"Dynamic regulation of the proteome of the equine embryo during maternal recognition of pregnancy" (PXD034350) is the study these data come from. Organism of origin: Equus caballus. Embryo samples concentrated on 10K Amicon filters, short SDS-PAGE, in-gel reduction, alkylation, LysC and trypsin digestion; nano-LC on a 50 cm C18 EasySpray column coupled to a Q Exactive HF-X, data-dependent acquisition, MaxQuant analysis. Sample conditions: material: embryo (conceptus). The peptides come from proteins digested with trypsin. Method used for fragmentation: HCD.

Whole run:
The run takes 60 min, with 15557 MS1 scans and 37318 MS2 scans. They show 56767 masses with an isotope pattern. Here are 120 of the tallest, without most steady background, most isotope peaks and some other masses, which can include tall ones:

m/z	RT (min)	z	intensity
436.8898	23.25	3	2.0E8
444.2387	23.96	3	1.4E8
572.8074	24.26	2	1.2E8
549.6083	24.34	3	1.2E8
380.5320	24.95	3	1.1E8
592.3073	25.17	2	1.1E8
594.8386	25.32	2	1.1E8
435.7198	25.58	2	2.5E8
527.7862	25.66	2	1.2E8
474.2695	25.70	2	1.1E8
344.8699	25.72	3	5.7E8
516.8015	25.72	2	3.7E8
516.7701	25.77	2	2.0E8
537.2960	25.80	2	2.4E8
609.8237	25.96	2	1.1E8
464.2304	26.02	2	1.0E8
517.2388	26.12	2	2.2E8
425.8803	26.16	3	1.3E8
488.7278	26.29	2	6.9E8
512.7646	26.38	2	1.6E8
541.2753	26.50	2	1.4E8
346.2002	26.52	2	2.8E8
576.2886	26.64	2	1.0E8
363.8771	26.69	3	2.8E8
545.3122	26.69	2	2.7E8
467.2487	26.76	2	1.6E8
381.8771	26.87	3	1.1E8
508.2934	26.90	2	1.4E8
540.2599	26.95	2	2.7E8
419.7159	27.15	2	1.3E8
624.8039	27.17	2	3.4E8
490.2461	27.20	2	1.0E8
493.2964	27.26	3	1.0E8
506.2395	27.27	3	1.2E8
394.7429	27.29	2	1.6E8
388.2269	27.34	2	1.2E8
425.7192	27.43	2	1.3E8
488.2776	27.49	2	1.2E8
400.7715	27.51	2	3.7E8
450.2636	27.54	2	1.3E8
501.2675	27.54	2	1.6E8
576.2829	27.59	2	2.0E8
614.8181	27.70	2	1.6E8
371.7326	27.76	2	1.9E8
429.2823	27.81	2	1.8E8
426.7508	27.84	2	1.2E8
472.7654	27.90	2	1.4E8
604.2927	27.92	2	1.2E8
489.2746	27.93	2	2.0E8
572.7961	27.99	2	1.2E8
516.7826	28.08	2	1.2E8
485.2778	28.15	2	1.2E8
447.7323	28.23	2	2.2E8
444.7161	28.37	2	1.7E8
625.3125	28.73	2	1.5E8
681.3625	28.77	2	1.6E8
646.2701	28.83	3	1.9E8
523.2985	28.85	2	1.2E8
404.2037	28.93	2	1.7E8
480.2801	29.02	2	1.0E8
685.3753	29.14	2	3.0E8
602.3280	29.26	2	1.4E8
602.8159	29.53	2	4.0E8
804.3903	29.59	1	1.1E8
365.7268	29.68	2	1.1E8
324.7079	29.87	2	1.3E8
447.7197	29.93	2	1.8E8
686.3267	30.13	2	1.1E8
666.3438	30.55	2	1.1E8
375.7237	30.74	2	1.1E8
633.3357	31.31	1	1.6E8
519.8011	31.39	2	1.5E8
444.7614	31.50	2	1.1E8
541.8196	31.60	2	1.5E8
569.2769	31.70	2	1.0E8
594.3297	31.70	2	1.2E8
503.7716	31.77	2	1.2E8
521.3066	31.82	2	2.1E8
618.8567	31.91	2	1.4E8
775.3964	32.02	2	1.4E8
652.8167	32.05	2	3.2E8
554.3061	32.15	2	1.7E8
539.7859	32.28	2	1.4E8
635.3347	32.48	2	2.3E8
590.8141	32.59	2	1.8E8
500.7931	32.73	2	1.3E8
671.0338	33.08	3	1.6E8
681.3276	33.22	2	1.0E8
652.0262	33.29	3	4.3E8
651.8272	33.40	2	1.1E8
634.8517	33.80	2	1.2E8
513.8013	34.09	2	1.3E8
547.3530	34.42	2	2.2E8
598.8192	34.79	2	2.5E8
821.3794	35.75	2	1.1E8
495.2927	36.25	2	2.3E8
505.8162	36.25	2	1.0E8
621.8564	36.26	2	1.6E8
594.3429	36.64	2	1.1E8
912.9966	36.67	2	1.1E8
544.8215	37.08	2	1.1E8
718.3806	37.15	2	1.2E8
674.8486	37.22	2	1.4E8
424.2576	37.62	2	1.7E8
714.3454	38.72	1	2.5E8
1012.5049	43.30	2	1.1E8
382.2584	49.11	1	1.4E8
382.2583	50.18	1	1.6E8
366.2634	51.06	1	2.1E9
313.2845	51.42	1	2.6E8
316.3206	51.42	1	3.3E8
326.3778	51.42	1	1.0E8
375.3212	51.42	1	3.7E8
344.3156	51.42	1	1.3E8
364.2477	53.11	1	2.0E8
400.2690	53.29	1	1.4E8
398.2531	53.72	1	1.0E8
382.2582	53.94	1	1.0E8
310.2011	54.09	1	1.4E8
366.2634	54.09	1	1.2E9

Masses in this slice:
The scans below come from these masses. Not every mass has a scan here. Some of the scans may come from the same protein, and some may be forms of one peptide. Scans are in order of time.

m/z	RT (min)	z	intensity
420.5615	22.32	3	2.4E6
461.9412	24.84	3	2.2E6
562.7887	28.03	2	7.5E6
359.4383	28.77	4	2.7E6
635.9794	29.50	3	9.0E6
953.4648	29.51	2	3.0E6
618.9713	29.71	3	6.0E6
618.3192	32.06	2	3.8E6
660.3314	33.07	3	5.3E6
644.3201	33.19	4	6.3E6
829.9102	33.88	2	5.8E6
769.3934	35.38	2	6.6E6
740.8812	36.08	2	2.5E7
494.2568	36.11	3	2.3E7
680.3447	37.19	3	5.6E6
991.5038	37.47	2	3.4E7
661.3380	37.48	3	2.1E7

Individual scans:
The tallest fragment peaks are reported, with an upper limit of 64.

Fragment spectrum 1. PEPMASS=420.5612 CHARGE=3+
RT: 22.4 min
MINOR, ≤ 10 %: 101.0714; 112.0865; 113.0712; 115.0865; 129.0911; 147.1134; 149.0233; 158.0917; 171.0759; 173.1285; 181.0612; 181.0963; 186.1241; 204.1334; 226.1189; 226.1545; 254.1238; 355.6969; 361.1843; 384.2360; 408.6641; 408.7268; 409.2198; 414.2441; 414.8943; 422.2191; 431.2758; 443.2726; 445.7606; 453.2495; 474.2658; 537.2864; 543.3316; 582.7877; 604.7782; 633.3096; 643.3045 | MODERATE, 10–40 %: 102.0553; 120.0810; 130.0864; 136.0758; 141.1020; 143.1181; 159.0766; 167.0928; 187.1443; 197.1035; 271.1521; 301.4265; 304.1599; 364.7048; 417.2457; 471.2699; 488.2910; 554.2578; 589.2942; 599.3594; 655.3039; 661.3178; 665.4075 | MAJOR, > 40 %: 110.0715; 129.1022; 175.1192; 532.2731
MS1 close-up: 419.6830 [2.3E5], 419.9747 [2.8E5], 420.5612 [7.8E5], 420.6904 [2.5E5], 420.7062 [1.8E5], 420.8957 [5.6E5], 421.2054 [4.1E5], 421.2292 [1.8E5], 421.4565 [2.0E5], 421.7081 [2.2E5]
Peptide candidates: {"(cam)-GRLSKEDIER": "likely"}
Source protein: Heat shock cognate 71 kDa protein (HSPA8, A2Q0Z1), if the peptide is right
Assigned peaks: 102.06 = E immonium, 112.09 = R-NH3 immonium, 158.09 = y1-NH3, 175.12 = y1, 254.12 = b2-NH3, 271.15 = b2, 304.16 = y2, 355.70 = b6-H2O++, 364.70 = b6++, 384.24 = b3, 417.25 = y3, 422.22 = b7++, 443.27 = a4, 471.27 = b4, 532.27 = y4, 599.36 = b5, 643.30 = y5-H2O, 661.32 = y5

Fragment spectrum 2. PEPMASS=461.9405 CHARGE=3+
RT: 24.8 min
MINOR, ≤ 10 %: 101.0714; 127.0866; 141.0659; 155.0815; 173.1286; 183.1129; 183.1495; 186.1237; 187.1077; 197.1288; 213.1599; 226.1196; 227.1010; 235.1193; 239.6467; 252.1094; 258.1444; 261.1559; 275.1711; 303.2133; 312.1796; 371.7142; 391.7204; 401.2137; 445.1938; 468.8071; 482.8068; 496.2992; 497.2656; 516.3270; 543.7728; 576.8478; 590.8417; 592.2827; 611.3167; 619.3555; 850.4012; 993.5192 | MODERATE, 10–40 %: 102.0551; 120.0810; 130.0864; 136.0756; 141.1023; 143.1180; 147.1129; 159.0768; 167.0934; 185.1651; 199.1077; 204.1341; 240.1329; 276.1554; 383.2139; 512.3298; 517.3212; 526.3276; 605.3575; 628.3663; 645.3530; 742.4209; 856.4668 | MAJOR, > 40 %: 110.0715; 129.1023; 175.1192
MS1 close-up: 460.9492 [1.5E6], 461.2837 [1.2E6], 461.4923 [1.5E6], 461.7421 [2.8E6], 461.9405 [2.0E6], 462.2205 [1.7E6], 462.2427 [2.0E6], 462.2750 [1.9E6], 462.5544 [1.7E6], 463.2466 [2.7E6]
Peptide candidates: {"(cam)-RLNRPLTLSEK": "unlikely", "RLNRPLTLSE(cam)K": "unlikely"}
Localization is not certain.
Source protein: Aconitate hydratase, mitochondrial (ACO2, A0A9L0RDF4), if the peptide is right
Assigned peaks (best match): 102.06 = E immonium, 129.10 = y1-H2O, 130.09 = y1-NH3, 147.11 = y1, 258.14 = y2-H2O, 276.16 = y2, 576.85 = y10-H2O++, 619.36 = b10++

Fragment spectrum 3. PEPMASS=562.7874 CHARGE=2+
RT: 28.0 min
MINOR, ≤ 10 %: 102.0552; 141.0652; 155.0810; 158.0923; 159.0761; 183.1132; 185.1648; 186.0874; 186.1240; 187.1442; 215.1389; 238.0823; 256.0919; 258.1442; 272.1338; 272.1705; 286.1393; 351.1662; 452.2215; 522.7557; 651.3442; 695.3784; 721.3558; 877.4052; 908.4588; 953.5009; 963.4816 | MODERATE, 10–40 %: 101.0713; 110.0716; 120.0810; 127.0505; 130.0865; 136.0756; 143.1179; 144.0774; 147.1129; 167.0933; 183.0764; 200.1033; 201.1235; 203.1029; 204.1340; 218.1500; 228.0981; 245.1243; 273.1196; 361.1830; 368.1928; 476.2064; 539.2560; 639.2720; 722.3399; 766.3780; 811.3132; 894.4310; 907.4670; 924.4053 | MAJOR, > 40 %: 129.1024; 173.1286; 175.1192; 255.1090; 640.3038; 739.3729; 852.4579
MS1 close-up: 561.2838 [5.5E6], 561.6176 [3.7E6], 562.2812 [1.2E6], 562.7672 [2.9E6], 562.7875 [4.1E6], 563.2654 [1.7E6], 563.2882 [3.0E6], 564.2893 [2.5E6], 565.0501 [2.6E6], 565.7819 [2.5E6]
Peptide candidates: {"(cam)-NTIVTSYNR": "probable"}
Source protein: Aconitate hydratase, mitochondrial (ACO2, A0A9L0RDF4)
Assigned peaks: 136.08 = Y immonium, 144.08 = a1, 158.09 = y1-NH3, 173.13 = internal VT-CO, 175.12 = y1, 183.11 = internal VT-H2O, 187.14 = internal TI-CO, 201.12 = internal VT, 215.14 = internal TI, 245.12 = a2, 255.11 = b2-H2O, 256.09 = b2-NH3, 272.13 = y2-NH3, 273.12 = b2, 361.18 = y6-H2O++, 368.19 = b3-H2O, 452.22 = y3, 539.26 = y4, 640.30 = y5, 721.36 = y6-H2O, 722.34 = y6-NH3, 739.37 = y6, 852.46 = y7, 953.50 = y8

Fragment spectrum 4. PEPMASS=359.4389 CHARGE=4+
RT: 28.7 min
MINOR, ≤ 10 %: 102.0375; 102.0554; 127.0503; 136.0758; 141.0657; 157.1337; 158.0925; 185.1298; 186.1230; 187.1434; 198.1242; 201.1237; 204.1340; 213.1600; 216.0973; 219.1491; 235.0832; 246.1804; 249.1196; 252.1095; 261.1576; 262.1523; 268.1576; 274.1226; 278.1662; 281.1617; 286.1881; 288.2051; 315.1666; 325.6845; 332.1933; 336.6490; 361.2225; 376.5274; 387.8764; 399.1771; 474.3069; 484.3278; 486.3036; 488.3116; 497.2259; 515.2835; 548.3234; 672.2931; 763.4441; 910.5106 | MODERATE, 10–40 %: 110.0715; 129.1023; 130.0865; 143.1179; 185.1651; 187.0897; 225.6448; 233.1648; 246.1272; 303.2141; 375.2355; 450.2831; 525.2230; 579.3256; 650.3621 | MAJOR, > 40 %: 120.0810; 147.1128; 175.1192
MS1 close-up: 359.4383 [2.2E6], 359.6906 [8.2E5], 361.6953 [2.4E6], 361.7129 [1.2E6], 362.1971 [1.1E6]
Peptide candidates: {"(carb)-MVNHFIAEFKR": "likely"}
Source protein: Heat shock cognate 71 kDa protein (HSPA8, A2Q0Z1), if the peptide is right
Assigned peaks: 102.06 = E immonium, 110.07 = H immonium, 120.08 = F immonium, 157.13 = internal IA-CO, 158.09 = y1-NH3, 175.12 = y1, 185.13 = internal IA, 225.64 = y3++, 233.16 = internal FI-CO, 246.13 = a2, 252.11 = internal NH, 261.16 = internal FI, 274.12 = b2, 281.16 = y4-H2O++, 286.19 = y2-NH3, 303.21 = y2, 325.68 = y5++, 336.65 = b5++, 387.88 = y9+++, 399.18 = internal NHF, 450.28 = y3, 497.23 = a4, 515.28 = y8-H2O++, 525.22 = b4, 579.33 = y4, 650.36 = y5, 672.29 = b5, 763.44 = y6, 910.51 = y7

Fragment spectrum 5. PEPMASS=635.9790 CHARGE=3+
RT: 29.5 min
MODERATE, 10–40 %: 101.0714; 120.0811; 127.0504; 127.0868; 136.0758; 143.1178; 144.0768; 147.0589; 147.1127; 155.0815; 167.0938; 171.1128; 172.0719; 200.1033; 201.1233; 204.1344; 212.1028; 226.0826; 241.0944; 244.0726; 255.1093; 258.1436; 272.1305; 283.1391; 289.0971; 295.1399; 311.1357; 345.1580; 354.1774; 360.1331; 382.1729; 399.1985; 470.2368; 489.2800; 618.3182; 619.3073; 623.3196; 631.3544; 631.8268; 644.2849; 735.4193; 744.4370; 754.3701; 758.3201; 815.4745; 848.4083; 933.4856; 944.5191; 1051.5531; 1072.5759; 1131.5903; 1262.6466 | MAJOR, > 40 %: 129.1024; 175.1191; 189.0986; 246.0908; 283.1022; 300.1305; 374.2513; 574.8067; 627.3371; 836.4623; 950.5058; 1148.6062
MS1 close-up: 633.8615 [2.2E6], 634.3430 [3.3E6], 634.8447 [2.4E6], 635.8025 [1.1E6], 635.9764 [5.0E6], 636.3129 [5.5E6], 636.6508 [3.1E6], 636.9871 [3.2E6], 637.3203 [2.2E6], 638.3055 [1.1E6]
Peptide candidates: {"(cam)-NQVAM(ox)NPQNTVFDAKR": "probable"}
Source protein: a variant or close relative of Heat shock cognate 71 kDa protein (HSPA8, A2Q0Z1)
Assigned peaks: 101.07 = Q immonium, 120.08 = F immonium, 144.08 = a1, 172.07 = b1, 175.12 = y1, 283.10 = b2-NH3, 300.13 = b2, 374.25 = y3, 382.17 = b3-NH3, 399.20 = b3, 470.24 = b4, 489.28 = y4, 735.42 = y6, 754.37 = y13++, 836.46 = y7, 933.49 = y8-NH3, 950.51 = y8

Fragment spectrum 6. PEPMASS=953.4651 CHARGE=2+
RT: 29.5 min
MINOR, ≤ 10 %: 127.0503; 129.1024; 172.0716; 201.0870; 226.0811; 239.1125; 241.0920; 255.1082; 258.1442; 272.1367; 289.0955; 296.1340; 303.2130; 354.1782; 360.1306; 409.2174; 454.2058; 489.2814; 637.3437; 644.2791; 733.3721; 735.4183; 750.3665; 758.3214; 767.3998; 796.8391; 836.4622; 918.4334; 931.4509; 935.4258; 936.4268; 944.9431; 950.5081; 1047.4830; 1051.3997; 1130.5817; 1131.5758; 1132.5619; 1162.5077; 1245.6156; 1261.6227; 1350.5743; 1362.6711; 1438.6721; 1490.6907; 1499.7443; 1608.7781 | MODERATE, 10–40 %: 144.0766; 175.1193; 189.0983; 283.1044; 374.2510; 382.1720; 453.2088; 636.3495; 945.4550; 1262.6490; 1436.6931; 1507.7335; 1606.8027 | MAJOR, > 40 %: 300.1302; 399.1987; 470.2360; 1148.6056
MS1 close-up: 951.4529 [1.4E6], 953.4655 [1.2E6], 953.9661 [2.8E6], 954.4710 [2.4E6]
The same neutral mass as scan 5, in a different charge state and at about the same time. Recurring here: scan 5's b3, b4, y1, y3, y4, y6, y7 and y8.
Peptide candidates: {"(cam)-NQVAM(ox)NPQNTVFDAKR": "probable"}
Source protein: a variant or close relative of Heat shock cognate 71 kDa protein (HSPA8, A2Q0Z1)
Assigned peaks: 144.08 = a1, 172.07 = b1, 175.12 = y1, 272.14 = a2, 283.10 = b2-NH3, 300.13 = b2, 303.21 = y2, 374.25 = y3, 382.17 = b3-NH3, 399.20 = b3, 453.21 = b4-NH3, 454.21 = internal NPQN, 470.24 = b4, 489.28 = y4, 636.35 = y5, 735.42 = y6, 836.46 = y7, 950.51 = y8, 1436.69 = y12, 1507.73 = y13, 1606.80 = y14

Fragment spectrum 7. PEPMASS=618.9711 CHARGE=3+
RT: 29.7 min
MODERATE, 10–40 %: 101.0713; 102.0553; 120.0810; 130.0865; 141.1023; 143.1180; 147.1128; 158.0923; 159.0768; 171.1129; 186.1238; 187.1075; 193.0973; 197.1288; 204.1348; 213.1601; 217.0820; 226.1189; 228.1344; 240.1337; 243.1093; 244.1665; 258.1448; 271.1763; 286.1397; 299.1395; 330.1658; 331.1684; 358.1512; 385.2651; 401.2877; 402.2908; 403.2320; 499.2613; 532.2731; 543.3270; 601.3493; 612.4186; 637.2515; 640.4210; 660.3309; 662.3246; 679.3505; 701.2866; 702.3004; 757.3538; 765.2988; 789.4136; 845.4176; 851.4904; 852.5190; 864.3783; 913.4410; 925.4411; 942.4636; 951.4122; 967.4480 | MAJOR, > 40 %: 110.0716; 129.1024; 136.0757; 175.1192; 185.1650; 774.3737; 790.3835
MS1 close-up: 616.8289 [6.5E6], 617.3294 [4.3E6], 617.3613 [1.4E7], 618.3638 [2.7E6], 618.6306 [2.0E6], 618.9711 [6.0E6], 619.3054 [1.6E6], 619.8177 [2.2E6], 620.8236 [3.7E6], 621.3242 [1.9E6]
Peptide candidates: {"IVYGHLDDPANQEVER": "confident"}
Source protein: Aconitate hydratase, mitochondrial (ACO2, A0A9L0RDF4)
Assigned peaks: 101.07 = Q immonium, 102.06 = E immonium, 110.07 = H immonium, 136.08 = Y immonium, 158.09 = y1-NH3, 175.12 = y1, 185.17 = a2, 213.16 = b2, 358.15 = internal YGH, 403.23 = y3, 532.27 = y4, 660.33 = y5, 662.32 = b12++, 757.35 = y6-NH3, 774.37 = y6, 845.42 = y7, 913.44 = b8, 925.44 = y8-NH3, 942.46 = y8

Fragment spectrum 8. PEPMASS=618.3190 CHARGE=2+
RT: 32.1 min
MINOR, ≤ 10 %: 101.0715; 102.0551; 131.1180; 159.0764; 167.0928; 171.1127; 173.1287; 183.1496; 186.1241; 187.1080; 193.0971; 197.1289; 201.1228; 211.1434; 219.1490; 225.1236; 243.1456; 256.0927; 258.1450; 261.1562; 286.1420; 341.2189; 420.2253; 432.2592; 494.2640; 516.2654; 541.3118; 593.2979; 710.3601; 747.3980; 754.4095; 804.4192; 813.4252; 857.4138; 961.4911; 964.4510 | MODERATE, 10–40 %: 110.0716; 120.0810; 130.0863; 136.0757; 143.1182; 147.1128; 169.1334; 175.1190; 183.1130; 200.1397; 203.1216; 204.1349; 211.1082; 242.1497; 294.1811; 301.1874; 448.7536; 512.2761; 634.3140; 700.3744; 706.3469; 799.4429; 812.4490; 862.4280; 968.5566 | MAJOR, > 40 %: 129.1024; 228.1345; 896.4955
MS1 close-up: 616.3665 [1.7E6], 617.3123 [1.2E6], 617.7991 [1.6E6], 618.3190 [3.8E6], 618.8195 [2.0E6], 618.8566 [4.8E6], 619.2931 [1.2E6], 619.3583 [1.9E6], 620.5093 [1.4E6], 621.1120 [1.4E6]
Peptide candidates: {"MVNHFIAEFK": "probable"}
Source protein: Heat shock cognate 71 kDa protein (HSPA8, A2Q0Z1)
Assigned peaks: 102.06 = E immonium, 110.07 = H immonium, 120.08 = F immonium, 129.10 = y1-H2O, 130.09 = y1-NH3, 147.11 = y1, 203.12 = a2, 294.18 = y2, 494.26 = y4, 754.41 = y6

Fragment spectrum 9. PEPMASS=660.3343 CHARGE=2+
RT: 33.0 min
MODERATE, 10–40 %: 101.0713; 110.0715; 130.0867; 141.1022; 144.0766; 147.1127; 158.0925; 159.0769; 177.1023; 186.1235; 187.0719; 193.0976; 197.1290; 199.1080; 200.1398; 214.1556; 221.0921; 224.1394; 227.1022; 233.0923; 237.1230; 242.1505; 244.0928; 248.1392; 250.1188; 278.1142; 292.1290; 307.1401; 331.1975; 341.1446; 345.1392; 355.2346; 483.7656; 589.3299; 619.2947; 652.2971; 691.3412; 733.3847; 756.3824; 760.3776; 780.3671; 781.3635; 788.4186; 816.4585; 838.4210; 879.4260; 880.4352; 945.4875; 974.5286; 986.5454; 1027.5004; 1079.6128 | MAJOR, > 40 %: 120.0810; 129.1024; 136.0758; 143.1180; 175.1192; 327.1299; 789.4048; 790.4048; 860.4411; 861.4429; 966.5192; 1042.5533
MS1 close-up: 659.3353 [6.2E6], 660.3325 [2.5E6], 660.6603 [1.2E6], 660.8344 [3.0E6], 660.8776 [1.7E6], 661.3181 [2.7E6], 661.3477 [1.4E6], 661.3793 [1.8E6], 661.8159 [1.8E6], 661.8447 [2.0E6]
Peptide candidates: {"YNPENLATLER": "likely"}
Source protein: Eukaryotic translation initiation factor 3 subunit K (EIF3K, A0A3Q2L7S7), if the peptide is right
Assigned peaks: 136.08 = Y immonium, 158.09 = y1-NH3, 175.12 = y1, 250.12 = a2, 278.11 = b2, 589.33 = y5, 816.46 = y7, 1042.55 = y9

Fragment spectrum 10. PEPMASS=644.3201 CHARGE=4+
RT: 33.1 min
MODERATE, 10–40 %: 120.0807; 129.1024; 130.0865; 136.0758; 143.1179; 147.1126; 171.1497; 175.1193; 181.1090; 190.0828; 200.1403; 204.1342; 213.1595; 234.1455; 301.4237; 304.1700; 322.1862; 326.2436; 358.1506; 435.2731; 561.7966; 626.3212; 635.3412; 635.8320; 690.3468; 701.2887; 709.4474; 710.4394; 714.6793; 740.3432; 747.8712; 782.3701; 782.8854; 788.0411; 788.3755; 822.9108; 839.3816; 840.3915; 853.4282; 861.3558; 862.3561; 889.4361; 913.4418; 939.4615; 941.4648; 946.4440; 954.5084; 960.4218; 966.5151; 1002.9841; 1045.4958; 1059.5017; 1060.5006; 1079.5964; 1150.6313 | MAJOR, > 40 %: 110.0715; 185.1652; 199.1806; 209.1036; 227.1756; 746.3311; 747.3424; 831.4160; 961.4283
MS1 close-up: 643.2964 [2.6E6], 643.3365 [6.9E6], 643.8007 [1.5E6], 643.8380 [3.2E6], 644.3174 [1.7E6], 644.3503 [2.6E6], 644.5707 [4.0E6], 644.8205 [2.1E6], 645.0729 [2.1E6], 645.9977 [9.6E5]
Compared with scan 7, this peptide measures about 719.36 Da heavier. Recurring here: that scan's b2, b8 and y1.
Peptide candidates: {"IVYGHLDDPANQEVERGETYLR": "probable"}
Source protein: Aconitate hydratase, mitochondrial (ACO2, A0A9L0RDF4)
Assigned peaks: 110.07 = H immonium, 136.08 = Y immonium, 175.12 = y1, 185.17 = a2, 213.16 = b2, 358.15 = internal YGH, 561.80 = y9++, 626.32 = y10++, 690.35 = y11++, 714.68 = y18+++, 782.89 = y13++, 788.04 = y20+++, 788.38 = y20+++ M+1, 822.91 = y14-NH3++, 831.42 = y14++, 913.44 = b8, 946.44 = y16++, 1002.98 = y17++
Probable second peptide in the scan: HALIIYDDLSK (2+, m/z 644.35): 147.11 = y1, 209.10 = b2, 234.15 = y2, 322.19 = b3, 435.27 = b4, 740.34 = y6, 853.43 = y7, 966.52 = y8, 1079.60 = y9, 1150.63 = y10

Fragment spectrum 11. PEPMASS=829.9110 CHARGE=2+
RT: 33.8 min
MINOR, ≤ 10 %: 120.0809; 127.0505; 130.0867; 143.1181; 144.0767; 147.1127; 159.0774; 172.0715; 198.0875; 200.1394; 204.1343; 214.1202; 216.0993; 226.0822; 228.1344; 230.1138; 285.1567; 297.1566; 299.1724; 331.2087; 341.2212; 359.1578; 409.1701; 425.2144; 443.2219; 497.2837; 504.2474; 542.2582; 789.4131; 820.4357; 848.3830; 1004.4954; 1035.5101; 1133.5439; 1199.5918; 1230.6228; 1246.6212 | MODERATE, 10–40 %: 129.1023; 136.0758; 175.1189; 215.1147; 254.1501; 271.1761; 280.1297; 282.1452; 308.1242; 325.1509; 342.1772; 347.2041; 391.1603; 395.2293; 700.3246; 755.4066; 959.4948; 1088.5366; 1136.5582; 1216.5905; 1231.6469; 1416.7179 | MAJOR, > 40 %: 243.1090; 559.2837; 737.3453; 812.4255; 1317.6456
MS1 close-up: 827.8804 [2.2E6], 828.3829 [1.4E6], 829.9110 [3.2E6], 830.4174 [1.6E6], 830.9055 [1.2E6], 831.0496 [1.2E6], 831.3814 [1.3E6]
Peptide candidates: {"(cam)-NAVTQEFGPVPDTAR": "likely"}
Source protein: Aconitate hydratase, mitochondrial (ACO2, A0A9L0RDF4), if the peptide is right
Assigned peaks: 120.08 = F immonium, 144.08 = a1, 172.07 = b1, 175.12 = y1, 215.11 = a2, 226.08 = b2-NH3, 230.11 = internal TQ, 243.11 = b2, 254.15 = internal GPV, 325.15 = b3-NH3, 342.18 = b3, 347.20 = y3, 359.16 = internal TQE, 425.21 = b4-H2O, 443.22 = b4, 542.26 = y5-NH3, 559.28 = y5, 700.32 = b6, 755.41 = y7, 812.43 = y8, 959.49 = y9, 1088.54 = y10, 1216.59 = y11, 1317.65 = y12, 1416.72 = y13

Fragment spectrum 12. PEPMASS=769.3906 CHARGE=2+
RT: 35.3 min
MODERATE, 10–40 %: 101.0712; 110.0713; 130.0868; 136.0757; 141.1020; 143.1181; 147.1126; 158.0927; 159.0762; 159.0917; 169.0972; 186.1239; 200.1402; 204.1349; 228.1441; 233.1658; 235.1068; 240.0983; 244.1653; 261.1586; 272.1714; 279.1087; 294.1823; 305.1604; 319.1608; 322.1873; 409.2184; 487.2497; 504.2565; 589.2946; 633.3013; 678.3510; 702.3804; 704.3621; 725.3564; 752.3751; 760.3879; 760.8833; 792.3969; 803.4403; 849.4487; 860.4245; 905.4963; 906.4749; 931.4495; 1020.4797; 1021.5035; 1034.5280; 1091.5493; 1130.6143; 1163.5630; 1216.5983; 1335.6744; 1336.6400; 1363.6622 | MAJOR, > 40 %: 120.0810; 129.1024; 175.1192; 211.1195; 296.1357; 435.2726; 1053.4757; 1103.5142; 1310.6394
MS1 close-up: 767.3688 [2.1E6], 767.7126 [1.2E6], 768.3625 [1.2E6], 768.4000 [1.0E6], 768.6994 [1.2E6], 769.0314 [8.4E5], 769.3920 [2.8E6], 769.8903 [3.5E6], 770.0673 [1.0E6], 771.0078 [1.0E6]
Peptide candidates: {"ARFEELNAD(cam)LFR": "probable"}
Source protein: Heat shock cognate 71 kDa protein (HSPA8, A2Q0Z1)
Assigned peaks: 120.08 = F immonium, 158.09 = y1-NH3, 175.12 = y1, 211.12 = b2-NH3, 228.14 = b2, 233.17 = internal LF-CO, 261.16 = internal LF, 305.16 = y2-NH3, 322.19 = y2, 435.27 = y3, 504.26 = b4, 633.30 = b5, 678.35 = y5, 725.36 = y11-NH3++, 760.39 = p-H2O++, 760.88 = p-NH3++, 792.40 = y6, 860.42 = b7, 905.50 = y7, 931.45 = b8, 1034.53 = y8, 1103.51 = b9, 1163.56 = y9, 1216.60 = b10, 1310.64 = y10, 1335.67 = a11, 1363.66 = b11

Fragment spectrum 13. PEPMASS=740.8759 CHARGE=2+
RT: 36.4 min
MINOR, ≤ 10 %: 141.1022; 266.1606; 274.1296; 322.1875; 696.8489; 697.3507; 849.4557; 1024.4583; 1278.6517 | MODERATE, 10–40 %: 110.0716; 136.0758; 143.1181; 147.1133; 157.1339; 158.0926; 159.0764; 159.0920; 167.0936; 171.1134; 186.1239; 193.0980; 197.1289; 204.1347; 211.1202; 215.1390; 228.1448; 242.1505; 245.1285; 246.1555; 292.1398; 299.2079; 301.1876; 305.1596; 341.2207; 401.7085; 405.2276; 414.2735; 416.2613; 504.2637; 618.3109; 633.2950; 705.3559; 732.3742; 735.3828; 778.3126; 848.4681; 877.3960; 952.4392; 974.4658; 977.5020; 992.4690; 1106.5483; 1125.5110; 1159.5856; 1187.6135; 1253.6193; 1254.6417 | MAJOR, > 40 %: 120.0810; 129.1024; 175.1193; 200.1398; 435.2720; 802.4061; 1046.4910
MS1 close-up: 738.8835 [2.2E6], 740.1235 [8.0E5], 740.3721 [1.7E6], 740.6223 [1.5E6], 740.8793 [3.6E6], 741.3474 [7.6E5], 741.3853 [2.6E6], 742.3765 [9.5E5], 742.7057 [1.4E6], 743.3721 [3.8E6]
Compared with scan 12, this peptide measures about 57.03 Da lighter. Shared peaks include that scan's b2, b4, b5, y1, y2 and y3. Moved by the same mass: that scan's b9 to 1046.49, b10 to 1159.59, y6 to 735.38, y7 to 848.47, y8 to 977.50.
Peptide candidates: {"ARFEELNADLFR": "probable"}
Source protein: Heat shock cognate 71 kDa protein (HSPA8, A2Q0Z1)
Assigned peaks: 120.08 = F immonium, 158.09 = y1-NH3, 175.12 = y1, 211.12 = b2-NH3, 228.14 = b2, 305.16 = y2-NH3, 322.19 = y2, 435.27 = y3, 504.26 = b4, 618.31 = y10-H2O++, 633.30 = b5, 696.85 = y11-NH3++, 697.35 = y11-NH3++ M+1, 705.36 = y11++, 732.37 = p-NH3++, 735.38 = y6, 848.47 = y7, 977.50 = y8, 1046.49 = b9, 1106.55 = y9, 1159.59 = b10, 1253.62 = y10

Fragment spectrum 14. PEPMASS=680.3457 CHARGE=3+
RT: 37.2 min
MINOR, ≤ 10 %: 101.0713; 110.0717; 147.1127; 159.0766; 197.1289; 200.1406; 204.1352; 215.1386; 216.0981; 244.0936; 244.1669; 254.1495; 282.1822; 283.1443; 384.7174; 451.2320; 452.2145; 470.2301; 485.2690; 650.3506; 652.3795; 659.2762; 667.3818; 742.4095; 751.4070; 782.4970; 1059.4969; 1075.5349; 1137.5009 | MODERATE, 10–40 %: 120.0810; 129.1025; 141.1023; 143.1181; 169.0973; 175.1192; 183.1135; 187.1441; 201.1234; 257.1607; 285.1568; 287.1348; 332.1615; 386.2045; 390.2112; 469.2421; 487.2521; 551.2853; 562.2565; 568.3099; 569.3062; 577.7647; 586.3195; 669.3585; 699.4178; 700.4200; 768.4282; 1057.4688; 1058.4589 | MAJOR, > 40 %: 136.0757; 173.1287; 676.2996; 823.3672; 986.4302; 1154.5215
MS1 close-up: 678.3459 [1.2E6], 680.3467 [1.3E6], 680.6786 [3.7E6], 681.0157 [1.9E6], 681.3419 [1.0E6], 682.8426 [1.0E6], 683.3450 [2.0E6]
Peptide candidates: {"TVTNAVVTVPAYFND(cam)SQR": "probable"}
Source protein: Heat shock cognate 71 kDa protein (HSPA8, A2Q0Z1)
Assigned peaks: 101.07 = Q immonium, 120.08 = F immonium, 136.08 = Y immonium, 141.10 = internal PA-CO, 169.10 = internal PA, 173.13 = a2, 175.12 = y1, 183.11 = b2-H2O, 197.13 = internal VP, 201.12 = b2, 216.10 = internal TN, 285.16 = internal NAV, 287.13 = internal TNA, 332.16 = internal PAY, 386.20 = internal VTNA, 390.21 = y3, 469.24 = b5-H2O, 470.23 = b5-NH3, 487.25 = b5, 562.26 = y4, 568.31 = b6-H2O, 577.76 = y9++, 586.32 = b6, 659.28 = y5-NH3, 667.38 = b7-H2O, 676.30 = y5, 768.43 = b8-H2O, 823.37 = y6, 986.43 = y7, 1057.47 = y8, 1137.50 = y9-NH3, 1154.52 = y9

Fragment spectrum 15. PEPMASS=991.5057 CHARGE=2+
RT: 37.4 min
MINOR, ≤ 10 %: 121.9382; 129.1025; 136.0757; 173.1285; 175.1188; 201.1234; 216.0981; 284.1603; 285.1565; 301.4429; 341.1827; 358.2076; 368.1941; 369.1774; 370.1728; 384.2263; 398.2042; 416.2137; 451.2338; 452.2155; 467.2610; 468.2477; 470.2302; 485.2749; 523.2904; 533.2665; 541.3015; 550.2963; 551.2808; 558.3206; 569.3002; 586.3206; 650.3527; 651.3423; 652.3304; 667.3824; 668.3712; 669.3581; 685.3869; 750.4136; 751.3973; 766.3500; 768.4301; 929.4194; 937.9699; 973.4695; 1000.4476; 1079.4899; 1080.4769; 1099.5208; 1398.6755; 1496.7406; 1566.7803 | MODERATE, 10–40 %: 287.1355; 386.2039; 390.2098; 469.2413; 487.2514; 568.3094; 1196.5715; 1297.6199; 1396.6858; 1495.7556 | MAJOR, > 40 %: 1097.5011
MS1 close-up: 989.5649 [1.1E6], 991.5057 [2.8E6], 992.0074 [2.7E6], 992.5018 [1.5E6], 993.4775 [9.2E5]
Compared with scan 14, this peptide measures about 57.02 Da lighter. Shared peaks include that scan's b2, b5, b6, y1 and y3. Moved by the same mass: that scan's y6 to 766.35, y7 to 929.42, y8 to 1000.45, y9 to 1097.50.
Peptide candidates: {"TVTNAVVTVPAYFNDSQR": "confident"}
Source protein: Heat shock cognate 71 kDa protein (HSPA8, A2Q0Z1)
Assigned peaks: 136.08 = Y immonium, 173.13 = a2, 175.12 = y1, 201.12 = b2, 216.10 = internal TN, 284.16 = b3-H2O, 285.16 = internal NAV, 287.14 = internal TNA, 384.23 = internal NAVV, 386.20 = internal VTNA, 390.21 = y3, 398.20 = b4-H2O, 416.21 = b4, 469.24 = b5-H2O, 487.25 = b5, 558.32 = a6, 568.31 = b6-H2O, 586.32 = b6, 667.38 = b7-H2O, 685.39 = b7, 766.35 = y6, 768.43 = b8-H2O, 929.42 = y7, 1000.45 = y8, 1079.49 = y9-H2O, 1080.48 = y9-NH3, 1097.50 = y9, 1196.57 = y10, 1297.62 = y11, 1396.69 = y12, 1495.76 = y13, 1566.78 = y14

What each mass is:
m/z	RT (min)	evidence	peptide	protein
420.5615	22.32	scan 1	(cam)-GRLSKEDIER (uncertain)	HSPA8, if the peptide is right
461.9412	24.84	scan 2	(cam)-RLNRPLTLSEK (only a guess)	ACO2, if the peptide is right
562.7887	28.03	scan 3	(cam)-NTIVTSYNR	ACO2
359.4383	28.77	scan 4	(carb)-MVNHFIAEFKR (uncertain)	HSPA8, if the peptide is right
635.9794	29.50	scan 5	(cam)-NQVAM(ox)NPQNTVFDAKR	a variant or close relative of HSPA8
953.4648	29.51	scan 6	(cam)-NQVAM(ox)NPQNTVFDAKR	a variant or close relative of HSPA8
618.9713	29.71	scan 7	IVYGHLDDPANQEVER	ACO2
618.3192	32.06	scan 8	MVNHFIAEFK	HSPA8
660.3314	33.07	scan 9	YNPENLATLER (uncertain)	EIF3K, if the peptide is right
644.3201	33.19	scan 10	IVYGHLDDPANQEVERGETYLR	ACO2
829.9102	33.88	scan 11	(cam)-NAVTQEFGPVPDTAR (uncertain)	ACO2, if the peptide is right
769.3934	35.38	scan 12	ARFEELNAD(cam)LFR	HSPA8
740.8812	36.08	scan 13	ARFEELNADLFR	HSPA8
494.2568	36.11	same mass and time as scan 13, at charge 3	ARFEELNADLFR	HSPA8
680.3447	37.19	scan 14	TVTNAVVTVPAYFND(cam)SQR	HSPA8
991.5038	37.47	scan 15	TVTNAVVTVPAYFNDSQR	HSPA8
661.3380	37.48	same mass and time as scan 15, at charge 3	TVTNAVVTVPAYFNDSQR	HSPA8

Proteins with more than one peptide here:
- Scans 3, 7 and 10: 3 peptides of Aconitate hydratase, mitochondrial (ACO2, A0A9L0RDF4). These scans cover residues 100-121 and 497-505 of its 812 residues. Scans 2 and 11 may belong here too.
- Scans 5, 6, 8, 12, 13, 14 and 15: 4 peptides of Heat shock cognate 71 kDa protein (HSPA8, A2Q0Z1) or of its close relatives. Scans 1 and 4 may belong here too.